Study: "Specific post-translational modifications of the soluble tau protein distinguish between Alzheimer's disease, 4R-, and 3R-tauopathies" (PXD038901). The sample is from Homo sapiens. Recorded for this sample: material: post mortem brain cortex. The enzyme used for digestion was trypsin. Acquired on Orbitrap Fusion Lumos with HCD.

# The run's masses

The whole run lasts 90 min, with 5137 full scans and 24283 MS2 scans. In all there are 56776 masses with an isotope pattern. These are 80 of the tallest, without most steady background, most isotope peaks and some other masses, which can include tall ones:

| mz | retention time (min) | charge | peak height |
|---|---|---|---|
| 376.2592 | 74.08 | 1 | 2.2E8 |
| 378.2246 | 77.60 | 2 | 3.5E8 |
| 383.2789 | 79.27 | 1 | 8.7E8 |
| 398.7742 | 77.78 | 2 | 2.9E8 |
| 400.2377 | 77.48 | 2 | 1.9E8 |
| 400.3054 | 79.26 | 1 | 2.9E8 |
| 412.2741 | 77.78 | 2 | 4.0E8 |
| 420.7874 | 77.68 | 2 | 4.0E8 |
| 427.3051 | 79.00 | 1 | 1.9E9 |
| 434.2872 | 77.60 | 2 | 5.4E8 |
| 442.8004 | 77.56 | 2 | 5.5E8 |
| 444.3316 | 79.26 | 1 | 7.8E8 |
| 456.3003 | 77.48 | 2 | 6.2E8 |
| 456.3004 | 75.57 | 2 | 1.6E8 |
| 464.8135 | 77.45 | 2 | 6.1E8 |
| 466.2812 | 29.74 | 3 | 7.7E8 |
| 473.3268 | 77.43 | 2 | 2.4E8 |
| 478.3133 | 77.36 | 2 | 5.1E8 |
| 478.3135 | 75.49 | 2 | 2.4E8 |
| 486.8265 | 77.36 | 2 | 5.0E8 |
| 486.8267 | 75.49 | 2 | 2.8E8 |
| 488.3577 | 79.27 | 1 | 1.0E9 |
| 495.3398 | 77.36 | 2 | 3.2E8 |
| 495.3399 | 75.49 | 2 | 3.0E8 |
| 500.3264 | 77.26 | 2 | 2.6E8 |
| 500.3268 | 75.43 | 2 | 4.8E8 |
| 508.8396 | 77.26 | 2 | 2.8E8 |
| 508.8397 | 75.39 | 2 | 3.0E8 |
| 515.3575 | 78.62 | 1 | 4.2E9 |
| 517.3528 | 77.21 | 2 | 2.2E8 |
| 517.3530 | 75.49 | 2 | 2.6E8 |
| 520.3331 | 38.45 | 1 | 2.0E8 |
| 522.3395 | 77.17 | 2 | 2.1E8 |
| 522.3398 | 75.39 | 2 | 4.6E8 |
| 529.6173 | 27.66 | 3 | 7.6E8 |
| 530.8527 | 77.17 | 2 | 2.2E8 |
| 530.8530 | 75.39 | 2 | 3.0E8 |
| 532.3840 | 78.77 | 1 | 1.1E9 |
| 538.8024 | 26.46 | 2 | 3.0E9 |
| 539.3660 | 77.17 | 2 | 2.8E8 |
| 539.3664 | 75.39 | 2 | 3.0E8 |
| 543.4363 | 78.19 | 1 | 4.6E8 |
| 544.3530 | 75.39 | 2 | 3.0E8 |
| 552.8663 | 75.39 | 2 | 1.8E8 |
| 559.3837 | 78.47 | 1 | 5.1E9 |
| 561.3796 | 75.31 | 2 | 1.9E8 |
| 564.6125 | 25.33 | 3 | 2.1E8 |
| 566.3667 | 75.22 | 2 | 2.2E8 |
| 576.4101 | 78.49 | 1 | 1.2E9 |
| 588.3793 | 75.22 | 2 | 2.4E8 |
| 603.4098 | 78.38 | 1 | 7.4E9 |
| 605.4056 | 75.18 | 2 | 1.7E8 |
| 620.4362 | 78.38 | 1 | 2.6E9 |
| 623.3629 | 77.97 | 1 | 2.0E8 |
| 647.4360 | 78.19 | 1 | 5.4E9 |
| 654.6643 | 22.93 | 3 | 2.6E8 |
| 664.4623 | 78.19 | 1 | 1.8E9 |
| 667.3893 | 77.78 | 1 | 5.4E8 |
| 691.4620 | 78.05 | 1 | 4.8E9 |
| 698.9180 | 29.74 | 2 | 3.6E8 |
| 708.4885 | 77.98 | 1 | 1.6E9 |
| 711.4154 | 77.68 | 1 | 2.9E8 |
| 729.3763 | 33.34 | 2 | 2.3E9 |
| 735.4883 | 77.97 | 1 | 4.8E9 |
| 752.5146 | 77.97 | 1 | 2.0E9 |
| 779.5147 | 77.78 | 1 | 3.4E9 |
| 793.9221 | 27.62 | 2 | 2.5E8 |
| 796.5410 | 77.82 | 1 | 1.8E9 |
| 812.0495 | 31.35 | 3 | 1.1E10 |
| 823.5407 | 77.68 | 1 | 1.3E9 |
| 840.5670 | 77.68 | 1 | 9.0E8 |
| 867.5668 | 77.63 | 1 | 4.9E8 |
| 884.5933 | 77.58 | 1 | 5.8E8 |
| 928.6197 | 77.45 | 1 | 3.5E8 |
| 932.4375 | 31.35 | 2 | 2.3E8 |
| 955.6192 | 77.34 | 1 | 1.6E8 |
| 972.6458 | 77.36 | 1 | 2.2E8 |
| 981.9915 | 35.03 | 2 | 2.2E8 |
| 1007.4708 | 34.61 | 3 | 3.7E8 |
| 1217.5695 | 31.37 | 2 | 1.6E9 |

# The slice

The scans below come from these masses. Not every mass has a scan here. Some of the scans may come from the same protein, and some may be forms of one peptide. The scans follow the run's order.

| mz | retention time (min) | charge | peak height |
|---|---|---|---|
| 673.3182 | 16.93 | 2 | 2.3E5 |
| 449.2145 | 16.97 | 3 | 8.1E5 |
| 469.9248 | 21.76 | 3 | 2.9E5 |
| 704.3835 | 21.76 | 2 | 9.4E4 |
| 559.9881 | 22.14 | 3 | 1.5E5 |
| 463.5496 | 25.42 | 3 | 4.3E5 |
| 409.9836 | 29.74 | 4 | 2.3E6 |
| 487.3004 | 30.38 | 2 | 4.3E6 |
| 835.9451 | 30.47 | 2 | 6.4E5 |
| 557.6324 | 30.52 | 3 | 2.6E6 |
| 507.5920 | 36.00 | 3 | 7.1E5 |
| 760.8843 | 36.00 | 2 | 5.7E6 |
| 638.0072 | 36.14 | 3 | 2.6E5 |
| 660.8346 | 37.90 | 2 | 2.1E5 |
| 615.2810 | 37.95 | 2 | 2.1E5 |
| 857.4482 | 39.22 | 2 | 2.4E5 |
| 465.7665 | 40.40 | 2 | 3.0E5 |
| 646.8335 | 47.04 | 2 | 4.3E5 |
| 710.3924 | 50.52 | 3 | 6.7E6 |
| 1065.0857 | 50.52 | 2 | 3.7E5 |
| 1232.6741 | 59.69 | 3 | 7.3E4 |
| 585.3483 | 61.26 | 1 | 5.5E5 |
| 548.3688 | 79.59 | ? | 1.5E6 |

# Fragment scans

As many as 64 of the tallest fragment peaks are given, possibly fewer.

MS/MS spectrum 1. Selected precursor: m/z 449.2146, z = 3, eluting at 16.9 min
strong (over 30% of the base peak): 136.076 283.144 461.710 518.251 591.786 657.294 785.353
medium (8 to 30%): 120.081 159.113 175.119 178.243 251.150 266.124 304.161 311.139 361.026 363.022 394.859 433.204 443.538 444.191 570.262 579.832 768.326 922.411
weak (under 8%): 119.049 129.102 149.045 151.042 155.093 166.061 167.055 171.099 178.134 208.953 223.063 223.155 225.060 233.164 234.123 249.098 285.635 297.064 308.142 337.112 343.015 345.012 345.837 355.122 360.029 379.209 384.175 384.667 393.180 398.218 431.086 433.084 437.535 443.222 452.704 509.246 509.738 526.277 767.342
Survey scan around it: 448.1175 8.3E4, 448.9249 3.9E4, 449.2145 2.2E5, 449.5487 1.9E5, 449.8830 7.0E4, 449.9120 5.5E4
Peptide: YFLHQSHEER (0.99)
From: Ferritin heavy chain (FTH1, P02794)
What each peak is: 120.081 [F immonium], 136.076 [Y immonium], 175.119 [y1], 223.155 [LH-28 internal], 251.150 [LH internal], 266.124 [HQ internal], 283.144 [a2], 285.635 [y4^2], 304.161 [y2], 308.142 [y7^3], 311.139 [b2], 345.837 [y8^3], 379.209 [LHQ internal], 384.175 [y6-18^2], 384.667 [y6-17^2], 393.180 [y6^2], 394.859 [y9^3], 398.218 [FLH internal], 433.204 [y3], 443.538 [prec-17^3], 452.704 [y7-18^2], 461.710 [y7^2], 509.246 [y8-18^2], 509.738 [y8-17^2], 518.251 [y8^2], 526.277 [FLHQ internal], 570.262 [y4], 591.786 [y9^2], 657.294 [y5], 767.342 [y6-18], 768.326 [y6-17], 785.353 [y6], 922.411 [y7]

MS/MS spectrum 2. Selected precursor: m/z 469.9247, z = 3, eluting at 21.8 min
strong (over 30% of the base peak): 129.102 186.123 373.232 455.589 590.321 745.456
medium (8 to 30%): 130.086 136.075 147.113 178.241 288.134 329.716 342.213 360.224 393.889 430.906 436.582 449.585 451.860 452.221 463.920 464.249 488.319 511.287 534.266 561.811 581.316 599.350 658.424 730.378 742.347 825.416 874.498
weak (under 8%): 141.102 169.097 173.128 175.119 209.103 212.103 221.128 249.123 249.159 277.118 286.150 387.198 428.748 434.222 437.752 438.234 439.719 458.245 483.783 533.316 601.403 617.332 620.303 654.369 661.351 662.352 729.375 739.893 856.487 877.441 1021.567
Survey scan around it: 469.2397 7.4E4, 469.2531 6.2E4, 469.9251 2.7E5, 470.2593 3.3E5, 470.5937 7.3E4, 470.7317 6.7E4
Peptide: [+43.0058]-GKGTFESGLKGGVK (0.85) / other (0.15)
From: Succinate--CoA ligase [ADP-forming] subunit beta, mitochondrial (SUCLA2, Q9P2R7)
What each peak is: 129.102 [y1-18], 130.086 [y1-17], 147.113 [y1], 186.123 [KG internal], 212.103 [b2-17], 221.128 [TF-28 internal], 249.123 [TF internal], 277.118 [FE internal], 286.150 [b3], 329.716 [y7^2], 342.213 [y4-18], 360.224 [y4], 373.232 [y8^2], 387.198 [b4], 428.748 [y9-18^2], 436.582 [y13^3], 437.752 [y9^2], 463.920 [prec-18^3], 464.249 [prec-17^3], 488.319 [y5], 511.287 [y10^2], 534.266 [b5], 561.811 [y11^2], 581.316 [y12-18^2], 590.321 [y12^2], 601.403 [y6], 654.369 [y13^2], 658.424 [y7], 745.456 [y8], 856.487 [y9-18], 874.498 [y9], 1021.567 [y10]

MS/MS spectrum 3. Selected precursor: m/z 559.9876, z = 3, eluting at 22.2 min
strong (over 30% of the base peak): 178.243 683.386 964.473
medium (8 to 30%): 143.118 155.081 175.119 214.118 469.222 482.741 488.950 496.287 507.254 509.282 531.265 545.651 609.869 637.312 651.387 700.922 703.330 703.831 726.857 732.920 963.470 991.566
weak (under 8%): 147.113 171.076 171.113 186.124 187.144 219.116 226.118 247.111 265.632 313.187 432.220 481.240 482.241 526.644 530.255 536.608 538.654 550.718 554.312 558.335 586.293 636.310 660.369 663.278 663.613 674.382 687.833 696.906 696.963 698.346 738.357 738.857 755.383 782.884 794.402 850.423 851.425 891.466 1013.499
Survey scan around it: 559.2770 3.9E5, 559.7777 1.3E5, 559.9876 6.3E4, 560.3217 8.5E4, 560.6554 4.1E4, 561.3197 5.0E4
Peptide: [+43.0058]-GLVM[+15.9949]VKPGSIKPHQK (0.35) / other (0.65)
From: Elongation factor Tu, mitochondrial (TUFM, P49411), if the peptide is right
What each peak is: 147.113 [y1], 186.124 [a2], 214.118 [b2], 313.187 [b3], 488.950 [y13^3], 496.287 [y9^2], 509.282 [y4], 526.644 [y14^3], 538.654 [prec-64^3], 554.312 [prec-17^3], 609.869 [y11^2], 651.387 [y12-64^2], 674.382 [y12-18^2], 683.386 [y12^2], 700.922 [y13-64^2], 732.920 [y13^2], 991.566 [y9]

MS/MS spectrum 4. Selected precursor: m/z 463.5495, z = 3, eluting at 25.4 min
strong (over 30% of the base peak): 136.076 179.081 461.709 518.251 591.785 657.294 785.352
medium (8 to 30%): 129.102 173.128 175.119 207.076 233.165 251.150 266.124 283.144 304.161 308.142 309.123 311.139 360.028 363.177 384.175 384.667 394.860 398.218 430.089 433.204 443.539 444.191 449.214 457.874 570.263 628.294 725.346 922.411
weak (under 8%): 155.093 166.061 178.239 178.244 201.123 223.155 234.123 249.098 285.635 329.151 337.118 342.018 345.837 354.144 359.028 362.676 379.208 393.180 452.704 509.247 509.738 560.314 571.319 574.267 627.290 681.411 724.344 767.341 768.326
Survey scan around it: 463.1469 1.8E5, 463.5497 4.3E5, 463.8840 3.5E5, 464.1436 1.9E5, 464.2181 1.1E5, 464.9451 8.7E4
Compared with scan 1, this peptide measures about 43.00 Da heavier. The peaks in common include scan 1's y6^2, y7, y7^2, y7^3, y8^2, y8^3, y9^2 and y9^3. Shifted by that mass: that scan's b2 to 354.144.
Peptide: [+43.0058]-YFLHQSHEER (0.85) / other (0.15)
From: Ferritin heavy chain (FTH1, P02794)
What each peak is: 136.076 [Y immonium], 175.119 [y1], 179.081 [a1], 207.076 [b1], 223.155 [LH-28 internal], 251.150 [LH internal], 266.124 [HQ internal], 285.635 [y4^2], 304.161 [y2], 308.142 [y7^3], 329.151 [y5^2], 345.837 [y8^3], 354.144 [b2], 379.208 [LHQ internal], 384.175 [y6-18^2], 384.667 [y6-17^2], 393.180 [y6^2], 394.860 [y9^3], 398.218 [FLH internal], 433.204 [y3], 449.214 [b3-18], 452.704 [y7-18^2], 457.874 [prec-17^3], 461.709 [y7^2], 509.247 [y8-18^2], 509.738 [y8-17^2], 518.251 [y8^2], 570.263 [y4], 591.785 [y9^2], 657.294 [y5], 767.341 [y6-18], 768.326 [y6-17], 785.352 [y6], 922.411 [y7]

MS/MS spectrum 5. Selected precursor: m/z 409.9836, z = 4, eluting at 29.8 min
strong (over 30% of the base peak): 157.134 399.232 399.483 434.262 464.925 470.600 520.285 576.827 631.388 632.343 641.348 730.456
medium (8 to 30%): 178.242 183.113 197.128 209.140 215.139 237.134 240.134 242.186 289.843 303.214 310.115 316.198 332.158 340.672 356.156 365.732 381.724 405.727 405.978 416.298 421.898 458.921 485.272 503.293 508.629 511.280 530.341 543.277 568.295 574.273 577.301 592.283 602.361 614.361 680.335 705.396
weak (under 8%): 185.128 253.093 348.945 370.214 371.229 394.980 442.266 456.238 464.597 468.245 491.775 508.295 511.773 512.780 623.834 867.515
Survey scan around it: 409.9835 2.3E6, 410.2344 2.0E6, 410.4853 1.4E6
Peptide: [+43.0058]-AIKELGDHVTNLRK (0.75) / other (0.25)
From: Ferritin heavy chain (FTH1, P02794), if the peptide is right
What each peak is: 209.140 [HV-28 internal], 237.134 [HV internal], 242.186 [IK internal], 253.093 [DH internal], 289.843 [y7^3], 303.214 [y2], 310.115 [GDH internal], 316.198 [y5^2], 365.732 [y6^2], 371.229 [IKE internal], 405.727 [prec-17^4], 405.978 [prec-17^4 isotope], 416.298 [y3], 434.262 [y7^2], 468.245 [b4-17], 470.600 [y12^3], 485.272 [b4], 491.775 [y8^2], 508.295 [y13^3], 508.629 [y13^3 isotope], 511.280 [y9-18^2], 511.773 [y9-17^2], 520.285 [y9^2], 530.341 [y4], 576.827 [y10^2], 614.361 [y5-17], 631.388 [y5], 632.343 [y11-18^2], 641.348 [y11^2], 705.396 [y12^2], 730.456 [y6], 867.515 [y7]

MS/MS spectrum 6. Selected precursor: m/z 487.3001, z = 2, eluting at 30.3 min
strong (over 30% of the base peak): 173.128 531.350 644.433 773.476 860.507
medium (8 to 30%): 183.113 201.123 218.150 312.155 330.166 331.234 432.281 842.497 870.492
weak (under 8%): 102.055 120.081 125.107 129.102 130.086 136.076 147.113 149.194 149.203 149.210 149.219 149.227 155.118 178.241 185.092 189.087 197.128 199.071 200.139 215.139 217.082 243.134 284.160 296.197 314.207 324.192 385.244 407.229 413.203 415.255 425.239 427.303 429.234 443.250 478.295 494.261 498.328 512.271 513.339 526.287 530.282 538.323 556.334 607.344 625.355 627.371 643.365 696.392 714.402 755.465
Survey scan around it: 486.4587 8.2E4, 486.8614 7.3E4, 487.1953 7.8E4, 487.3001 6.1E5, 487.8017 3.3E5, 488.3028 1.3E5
Peptide: LSEIVTLAK (0.99)
From: Succinate--CoA ligase [ADP-forming] subunit beta, mitochondrial (SUCLA2, Q9P2R7)
What each peak is: 102.055 [E immonium], 129.102 [y1-18], 130.086 [y1-17], 147.113 [y1], 173.128 [a2], 183.113 [b2-18], 189.087 [SE-28 internal], 197.128 [TL-18 internal], 199.071 [SE-18 internal], 200.139 [y2-18], 201.123 [b2], 215.139 [TL internal], 217.082 [SE internal], 218.150 [y2], 243.134 [EI internal], 312.155 [b3-18], 314.207 [y3-17], 330.166 [b3], 331.234 [y3], 385.244 [VTLA internal], 415.255 [y4-17], 425.239 [b4-18], 429.234 [SEIV internal], 432.281 [y4], 443.250 [b4], 478.295 [prec-18^2], 513.339 [y5-18], 531.350 [y5], 625.355 [b6-18], 643.365 [b6], 644.433 [y6], 755.465 [y7-18], 773.476 [y7], 842.497 [y8-18], 860.507 [y8]

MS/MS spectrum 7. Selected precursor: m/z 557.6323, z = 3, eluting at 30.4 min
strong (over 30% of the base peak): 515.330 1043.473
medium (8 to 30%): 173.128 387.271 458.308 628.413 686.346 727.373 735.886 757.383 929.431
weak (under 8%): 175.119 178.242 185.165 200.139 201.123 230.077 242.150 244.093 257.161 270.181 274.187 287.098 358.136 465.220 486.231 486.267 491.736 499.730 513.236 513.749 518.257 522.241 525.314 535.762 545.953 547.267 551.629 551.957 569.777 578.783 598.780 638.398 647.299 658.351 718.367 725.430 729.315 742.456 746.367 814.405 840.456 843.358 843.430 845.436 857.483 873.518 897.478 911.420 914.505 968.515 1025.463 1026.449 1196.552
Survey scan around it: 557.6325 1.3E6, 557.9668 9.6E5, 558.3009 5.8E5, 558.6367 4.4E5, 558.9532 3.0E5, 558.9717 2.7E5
Peptide: SLERAEAGDNLGALVR (0.99)
From: Elongation factor Tu, mitochondrial (TUFM, P49411)
What each peak is: 173.128 [a2], 175.119 [y1], 201.123 [b2], 230.077 [DN internal], 242.150 [LGA internal], 244.093 [AGD internal], 257.161 [y2-17], 274.187 [y2], 287.098 [GDN internal], 358.136 [AGDN internal], 387.271 [y3], 458.308 [y4], 465.220 [b9^2], 486.231 [ERAE internal], 486.267 [b4], 513.236 [b10-18^2], 515.330 [y5], 522.241 [b10^2], 551.629 [prec-18^3], 551.957 [prec-17^3], 569.777 [b11-18^2], 578.783 [b11^2], 598.780 [b12-17^2], 628.413 [y6], 658.351 [a6], 686.346 [b6], 725.430 [y7-17], 727.373 [y14-17^2], 735.886 [y14^2], 742.456 [y7], 757.383 [b7], 814.405 [b8], 840.456 [y8-17], 857.483 [y8], 897.478 [y9-17], 911.420 [b9-18], 914.505 [y9], 929.431 [b9], 968.515 [y10-17], 1025.463 [b10-18], 1026.449 [b10-17], 1043.473 [b10], 1196.552 [b12-17]

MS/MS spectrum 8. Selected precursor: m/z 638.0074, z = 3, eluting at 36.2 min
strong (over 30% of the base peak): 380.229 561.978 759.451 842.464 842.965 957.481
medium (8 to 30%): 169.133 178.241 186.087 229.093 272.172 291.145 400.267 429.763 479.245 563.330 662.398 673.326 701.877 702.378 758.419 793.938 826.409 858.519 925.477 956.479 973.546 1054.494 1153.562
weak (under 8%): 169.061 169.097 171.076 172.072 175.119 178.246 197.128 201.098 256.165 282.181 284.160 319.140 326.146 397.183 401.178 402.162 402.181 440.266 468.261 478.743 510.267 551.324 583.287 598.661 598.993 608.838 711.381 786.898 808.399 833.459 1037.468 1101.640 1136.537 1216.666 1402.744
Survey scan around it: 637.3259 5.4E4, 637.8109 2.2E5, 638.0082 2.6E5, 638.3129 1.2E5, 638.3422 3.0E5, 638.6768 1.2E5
Peptide: [+43.0058]-GQPALWDKDVPVYKPR (0.80) / other (0.20)
From: Choline dehydrogenase, mitochondrial (CHDH, Q8NE62), if the peptide is right
What each peak is: 169.097 [PA internal], 169.133 [VP-28 internal], 175.119 [y1], 197.128 [VP internal], 201.098 [a2], 229.093 [b2], 272.172 [y2], 282.181 [PAL internal], 326.146 [b3], 380.229 [y6^2], 397.183 [b4], 400.267 [y3], 429.763 [y7^2], 468.261 [PALW internal], 510.267 [b5], 551.324 [y9^2], 561.978 [y14^3], 563.330 [y4], 583.287 [PALWD internal], 608.838 [y10^2], 662.398 [y5], 701.877 [y11^2], 702.378 [y11^2 isotope], 711.381 [PALWDK internal], 758.419 [y12^2], 759.451 [y6], 793.938 [y13^2], 833.459 [y14-18^2], 842.464 [y14^2], 842.965 [y14^2 isotope], 858.519 [y7], 973.546 [y8], 1037.468 [b9-17], 1054.494 [b9], 1101.640 [y9], 1136.537 [b10-17], 1153.562 [b10], 1216.666 [y10], 1402.744 [y11]

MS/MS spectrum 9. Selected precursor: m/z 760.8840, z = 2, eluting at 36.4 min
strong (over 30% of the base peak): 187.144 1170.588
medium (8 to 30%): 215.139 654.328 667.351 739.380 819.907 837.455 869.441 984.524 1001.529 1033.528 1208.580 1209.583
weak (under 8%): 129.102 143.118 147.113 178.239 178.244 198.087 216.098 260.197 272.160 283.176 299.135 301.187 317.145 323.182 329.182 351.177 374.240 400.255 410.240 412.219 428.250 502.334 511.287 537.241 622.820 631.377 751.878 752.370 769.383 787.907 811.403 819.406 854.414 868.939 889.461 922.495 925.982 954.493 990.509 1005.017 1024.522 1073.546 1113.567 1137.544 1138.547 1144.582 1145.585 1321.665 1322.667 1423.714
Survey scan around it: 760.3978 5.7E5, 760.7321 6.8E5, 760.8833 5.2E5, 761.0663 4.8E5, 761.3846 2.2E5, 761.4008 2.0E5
Peptide: NTLAMTEEEKNIK (0.90)
From: Elongation factor Tu, mitochondrial (TUFM, P49411)
What each peak is: 129.102 [y1-18], 147.113 [y1], 198.087 [b2-18], 216.098 [b2], 260.197 [y2], 301.187 [a3], 329.182 [b3], 374.240 [y3], 502.334 [y4], 631.377 [y5], 751.878 [prec-18^2], 752.370 [prec-17^2], 889.461 [y7], 990.509 [y8]

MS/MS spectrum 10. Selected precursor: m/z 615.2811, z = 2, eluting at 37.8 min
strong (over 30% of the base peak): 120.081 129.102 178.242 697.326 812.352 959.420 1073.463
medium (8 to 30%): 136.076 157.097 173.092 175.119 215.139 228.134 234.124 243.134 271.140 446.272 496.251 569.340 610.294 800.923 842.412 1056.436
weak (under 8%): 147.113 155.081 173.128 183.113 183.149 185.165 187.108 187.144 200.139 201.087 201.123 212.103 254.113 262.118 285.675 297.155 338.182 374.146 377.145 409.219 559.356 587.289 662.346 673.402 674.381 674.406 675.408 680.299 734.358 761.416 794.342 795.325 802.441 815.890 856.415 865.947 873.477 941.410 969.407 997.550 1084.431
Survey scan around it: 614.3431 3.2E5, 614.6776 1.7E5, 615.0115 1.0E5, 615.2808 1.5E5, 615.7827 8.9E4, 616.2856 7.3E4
Peptide: [+43.0058]-INFDSNSAYR (0.80) / other (0.20)
From: Succinate--CoA ligase [ADP-forming] subunit beta, mitochondrial (SUCLA2, Q9P2R7), if the peptide is right
What each peak is: 120.081 [F immonium], 129.102 [a1], 136.076 [Y immonium], 157.097 [b1], 175.119 [y1], 234.124 [NF-28 internal], 254.113 [b2-17], 262.118 [NF internal], 271.140 [b2], 338.182 [y2], 377.145 [NFD internal], 409.219 [y3], 496.251 [y4], 610.294 [y5], 680.299 [y6-17], 697.326 [y6], 794.342 [y7-18], 795.325 [y7-17], 812.352 [y7], 941.410 [y8-18], 959.420 [y8], 1056.436 [y9-17], 1073.463 [y9]

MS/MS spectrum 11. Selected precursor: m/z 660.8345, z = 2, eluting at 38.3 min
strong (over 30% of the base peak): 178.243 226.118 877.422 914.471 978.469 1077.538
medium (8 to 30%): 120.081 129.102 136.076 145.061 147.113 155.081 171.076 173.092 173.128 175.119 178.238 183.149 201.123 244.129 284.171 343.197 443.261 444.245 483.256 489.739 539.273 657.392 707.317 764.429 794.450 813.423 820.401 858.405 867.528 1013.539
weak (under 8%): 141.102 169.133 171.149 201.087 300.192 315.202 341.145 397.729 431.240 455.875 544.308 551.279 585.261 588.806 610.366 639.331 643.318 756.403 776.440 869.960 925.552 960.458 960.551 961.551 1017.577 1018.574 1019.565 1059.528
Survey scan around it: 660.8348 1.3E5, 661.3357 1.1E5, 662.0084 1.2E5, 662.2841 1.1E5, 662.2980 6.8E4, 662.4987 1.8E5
Peptide: [+43.0058]-TVVTGIEM[+15.9949]FHK (0.85) / other (0.15)
From: Elongation factor Tu, mitochondrial (TUFM, P49411)
What each peak is: 120.081 [F immonium], 129.102 [y1-18], 145.061 [b1], 147.113 [y1], 173.128 [VT-28 internal], 201.123 [VT internal], 226.118 [b2-18], 244.129 [b2], 284.171 [y2], 300.192 [VVT internal], 315.202 [a3], 343.197 [b3], 431.240 [y3], 444.245 [b4], 483.256 [b5-18], 489.739 [y8^2], 539.273 [y9^2], 588.806 [y10^2], 643.318 [y5-64], 707.317 [y5], 756.403 [y6-64], 813.423 [y7-64], 820.401 [y6], 877.422 [y7], 914.471 [y8-64], 960.458 [y8-18], 978.469 [y8], 1013.539 [y9-64], 1059.528 [y9-18], 1077.538 [y9]

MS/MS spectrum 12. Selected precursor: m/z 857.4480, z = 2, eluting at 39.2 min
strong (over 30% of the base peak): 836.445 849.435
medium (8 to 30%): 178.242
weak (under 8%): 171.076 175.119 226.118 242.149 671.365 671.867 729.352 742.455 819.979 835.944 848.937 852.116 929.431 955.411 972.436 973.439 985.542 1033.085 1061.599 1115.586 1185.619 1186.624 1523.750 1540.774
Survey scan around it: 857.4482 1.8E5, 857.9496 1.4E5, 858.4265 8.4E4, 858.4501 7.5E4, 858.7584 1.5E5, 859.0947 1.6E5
Peptide: [+43.0058]-SLERAEAGDNLGALVR (0.40) / other (0.60)
From: Elongation factor Tu, mitochondrial (TUFM, P49411), if the peptide is right
What each peak is: 175.119 [y1], 226.118 [b2-18], 671.365 [y13^2], 729.352 [b6], 742.455 [y7], 848.937 [prec-17^2], 955.411 [b9-17], 972.436 [b9], 985.542 [y10], 1185.619 [y12]

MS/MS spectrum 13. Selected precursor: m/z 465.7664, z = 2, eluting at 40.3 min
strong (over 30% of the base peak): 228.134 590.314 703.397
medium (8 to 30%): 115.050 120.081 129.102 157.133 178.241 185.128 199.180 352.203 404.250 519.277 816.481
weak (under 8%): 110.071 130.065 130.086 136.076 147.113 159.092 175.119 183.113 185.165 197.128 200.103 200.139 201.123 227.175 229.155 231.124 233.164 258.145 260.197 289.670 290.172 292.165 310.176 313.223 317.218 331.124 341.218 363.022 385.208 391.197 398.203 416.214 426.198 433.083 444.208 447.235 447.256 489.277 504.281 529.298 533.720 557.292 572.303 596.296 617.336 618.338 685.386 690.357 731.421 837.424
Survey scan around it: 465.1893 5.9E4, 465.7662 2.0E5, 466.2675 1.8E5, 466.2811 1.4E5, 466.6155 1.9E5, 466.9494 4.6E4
Peptide: [+43.0058]-ALIADSGLK (0.80) / other (0.20)
From: Succinate--CoA ligase [ADP-forming] subunit beta, mitochondrial (SUCLA2, Q9P2R7), if the peptide is right
What each peak is: 115.050 [b1], 129.102 [y1-18], 130.086 [y1-17], 147.113 [y1], 157.133 [IA-28 internal], 185.128 [IA internal], 199.180 [LI-28 internal], 200.139 [a2], 227.175 [LI internal], 228.134 [b2], 258.145 [SGL internal], 260.197 [y2], 313.223 [a3], 317.218 [y3], 331.124 [ADSG internal], 341.218 [b3], 352.203 [y7^2], 404.250 [y4], 519.277 [y5], 572.303 [y6-18], 590.314 [y6], 685.386 [y7-18], 703.397 [y7], 816.481 [y8]

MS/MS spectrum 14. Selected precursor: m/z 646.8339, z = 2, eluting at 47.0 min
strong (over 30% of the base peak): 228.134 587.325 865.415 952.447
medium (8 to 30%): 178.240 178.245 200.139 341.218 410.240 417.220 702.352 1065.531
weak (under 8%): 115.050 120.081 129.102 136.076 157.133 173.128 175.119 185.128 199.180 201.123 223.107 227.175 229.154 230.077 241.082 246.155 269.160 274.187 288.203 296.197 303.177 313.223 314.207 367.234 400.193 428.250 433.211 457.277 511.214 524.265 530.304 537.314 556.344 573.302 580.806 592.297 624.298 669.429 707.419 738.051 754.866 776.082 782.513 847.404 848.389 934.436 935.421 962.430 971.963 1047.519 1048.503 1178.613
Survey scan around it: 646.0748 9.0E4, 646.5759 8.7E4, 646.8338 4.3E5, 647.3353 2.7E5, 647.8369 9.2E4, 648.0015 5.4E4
Peptide: [+43.0058]-ALLSYDGLNQR (0.85) / other (0.15)
From: Mammalian ependymin-related protein 1 (EPDR1, Q9UM22)
What each peak is: 115.050 [b1], 136.076 [Y immonium], 173.128 [LS-28 internal], 175.119 [y1], 199.180 [LL-28 internal], 200.139 [a2], 201.123 [LS internal], 227.175 [LL internal], 228.134 [b2], 296.197 [LLS-18 internal], 303.177 [y2], 313.223 [a3], 314.207 [LLS internal], 341.218 [b3], 400.193 [y3-17], 410.240 [b4-18], 417.220 [y3], 428.250 [b4], 433.211 [y7^2], 524.265 [y9-18^2], 530.304 [y4], 573.302 [b5-18], 580.806 [y10-18^2], 587.325 [y5], 702.352 [y6], 847.404 [y7-18], 848.389 [y7-17], 865.415 [y7], 934.436 [y8-18], 935.421 [y8-17], 952.447 [y8], 1047.519 [y9-18], 1048.503 [y9-17], 1065.531 [y9], 1178.613 [y10]

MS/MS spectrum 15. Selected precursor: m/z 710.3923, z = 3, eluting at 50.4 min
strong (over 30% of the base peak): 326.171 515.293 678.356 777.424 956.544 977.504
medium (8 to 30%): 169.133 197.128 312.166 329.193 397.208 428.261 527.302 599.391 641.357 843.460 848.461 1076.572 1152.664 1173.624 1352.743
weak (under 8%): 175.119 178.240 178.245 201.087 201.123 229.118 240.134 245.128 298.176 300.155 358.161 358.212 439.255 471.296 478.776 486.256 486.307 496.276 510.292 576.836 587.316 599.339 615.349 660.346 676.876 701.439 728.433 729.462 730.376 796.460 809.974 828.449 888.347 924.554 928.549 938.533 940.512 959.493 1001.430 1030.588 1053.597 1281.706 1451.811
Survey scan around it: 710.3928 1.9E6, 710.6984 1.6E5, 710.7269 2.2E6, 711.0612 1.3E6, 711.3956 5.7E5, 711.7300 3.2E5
Peptide: DLEKPFLLPVEAVYSVPGR (0.99)
From: Elongation factor Tu, mitochondrial (TUFM, P49411)
What each peak is: 169.133 [PV-28 internal], 175.119 [y1], 197.128 [PV internal], 201.087 [EA internal], 201.123 [a2], 229.118 [b2], 245.128 [PF internal], 300.155 [VEA internal], 312.166 [y3-17], 326.171 [PVE internal], 329.193 [y3], 358.161 [b3], 358.212 [PFL internal], 397.208 [PVEA internal], 428.261 [y4], 439.255 [LPVE internal], 471.296 [PFLL internal], 478.776 [b8^2], 486.256 [b4], 486.307 [KPFL internal], 496.276 [PVEAV internal], 515.293 [y5], 527.302 [b9^2], 576.836 [b10^2], 587.316 [y11^2], 641.357 [b11^2], 660.346 [y6-18], 676.876 [b12^2], 678.356 [y6], 730.376 [b6], 777.424 [y7], 843.460 [b7], 848.461 [y8], 928.549 [a8], 938.533 [b8-18], 940.512 [b17-18^2], 956.544 [b8], 959.493 [y9-18], 977.504 [y9], 1053.597 [b9], 1076.572 [y10], 1152.664 [b10], 1173.624 [y11], 1281.706 [b11], 1352.743 [b12], 1451.811 [b13]

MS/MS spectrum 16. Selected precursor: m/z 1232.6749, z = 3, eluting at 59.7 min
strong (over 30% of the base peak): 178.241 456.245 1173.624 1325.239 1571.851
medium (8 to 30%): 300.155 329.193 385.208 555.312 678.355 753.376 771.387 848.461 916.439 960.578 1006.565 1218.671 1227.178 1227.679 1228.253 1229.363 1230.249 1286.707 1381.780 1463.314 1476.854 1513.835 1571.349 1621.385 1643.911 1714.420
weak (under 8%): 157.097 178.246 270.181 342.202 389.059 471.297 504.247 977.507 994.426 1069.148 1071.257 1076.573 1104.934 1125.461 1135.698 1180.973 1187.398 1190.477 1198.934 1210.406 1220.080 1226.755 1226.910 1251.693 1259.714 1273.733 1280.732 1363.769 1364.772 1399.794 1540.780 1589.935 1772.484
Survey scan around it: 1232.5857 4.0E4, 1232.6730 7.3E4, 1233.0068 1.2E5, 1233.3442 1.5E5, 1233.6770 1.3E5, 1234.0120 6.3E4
Compared with scan 15, this peptide measures about 1566.85 Da heavier. Shared peaks include that scan's y3, y6, y8, y9, y10 and y11.
Peptide: [+43.0058]-LLDAVDTYIPVPARDLEKPFLLPVEAVYSVPGR (0.90)
From: Elongation factor Tu, mitochondrial (TUFM, P49411)
What each peak is: 157.097 [b1], 270.181 [b2], 300.155 [LDA internal], 329.193 [y3], 385.208 [b3], 456.245 [b4], 471.297 [PFLL internal], 555.312 [b5], 678.355 [y6], 753.376 [b7-18], 771.387 [b7], 848.461 [y8], 916.439 [b8-18], 977.507 [y9], 1076.573 [y10], 1173.624 [y11], 1218.671 [y22-17^2], 1227.178 [y22^2], 1227.679 [y22^2 isotope], 1286.707 [y12], 1325.239 [y24^2], 1381.780 [y25^2], 1399.794 [y13], 1463.314 [y26^2], 1513.835 [y27^2], 1571.349 [y28^2], 1571.851 [y28^2 isotope], 1643.911 [y15]

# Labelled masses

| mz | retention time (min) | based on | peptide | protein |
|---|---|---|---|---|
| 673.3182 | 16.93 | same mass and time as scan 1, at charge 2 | YFLHQSHEER | FTH1 |
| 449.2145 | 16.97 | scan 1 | YFLHQSHEER | FTH1 |
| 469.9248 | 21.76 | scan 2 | [+43.0058]-GKGTFESGLKGGVK | SUCLA2 |
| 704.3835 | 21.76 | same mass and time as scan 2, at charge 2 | [+43.0058]-GKGTFESGLKGGVK | SUCLA2 |
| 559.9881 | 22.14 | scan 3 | [+43.0058]-GLVM[+15.9949]VKPGSIKPHQK (only a guess) | TUFM, if the peptide is right |
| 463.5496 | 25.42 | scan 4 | [+43.0058]-YFLHQSHEER | FTH1 |
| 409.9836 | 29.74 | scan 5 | [+43.0058]-AIKELGDHVTNLRK (uncertain) | FTH1, if the peptide is right |
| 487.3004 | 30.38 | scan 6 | LSEIVTLAK | SUCLA2 |
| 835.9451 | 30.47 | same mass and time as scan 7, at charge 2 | SLERAEAGDNLGALVR | TUFM |
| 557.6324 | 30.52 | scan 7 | SLERAEAGDNLGALVR | TUFM |
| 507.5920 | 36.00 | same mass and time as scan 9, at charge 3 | NTLAMTEEEKNIK | TUFM |
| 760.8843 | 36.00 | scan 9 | NTLAMTEEEKNIK | TUFM |
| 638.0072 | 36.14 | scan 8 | [+43.0058]-GQPALWDKDVPVYKPR (uncertain) | CHDH, if the peptide is right |
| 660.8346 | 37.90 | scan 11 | [+43.0058]-TVVTGIEM[+15.9949]FHK | TUFM |
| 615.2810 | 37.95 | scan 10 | [+43.0058]-INFDSNSAYR (uncertain) | SUCLA2, if the peptide is right |
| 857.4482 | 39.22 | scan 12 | [+43.0058]-SLERAEAGDNLGALVR (only a guess) | TUFM, if the peptide is right |
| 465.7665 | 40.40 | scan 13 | [+43.0058]-ALIADSGLK (uncertain) | SUCLA2, if the peptide is right |
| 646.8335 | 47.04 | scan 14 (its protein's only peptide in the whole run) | [+43.0058]-ALLSYDGLNQR | EPDR1 (rests on one peptide) |
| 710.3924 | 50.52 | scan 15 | DLEKPFLLPVEAVYSVPGR | TUFM |
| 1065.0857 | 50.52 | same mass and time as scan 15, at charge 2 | DLEKPFLLPVEAVYSVPGR | TUFM |
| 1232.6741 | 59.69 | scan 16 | [+43.0058]-LLDAVDTYIPVPARDLEKPFLLPVEAVYSVPGR | TUFM |
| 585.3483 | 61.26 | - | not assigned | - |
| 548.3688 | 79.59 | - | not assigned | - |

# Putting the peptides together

- Scans 2 and 6: 2 peptides of Succinate--CoA ligase [ADP-forming] subunit beta, mitochondrial (SUCLA2, Q9P2R7). These scans cover residues 107-120 and 443-451 of its 463 residues. Scans 10 and 13 may belong here too.
- Scans 7, 9, 11, 15 and 16: 5 peptides of Elongation factor Tu, mitochondrial (TUFM, P49411). These scans cover residues 242-274, 304-330 and 441-453 of its 455 residues. Scans 3 and 12 may belong here too.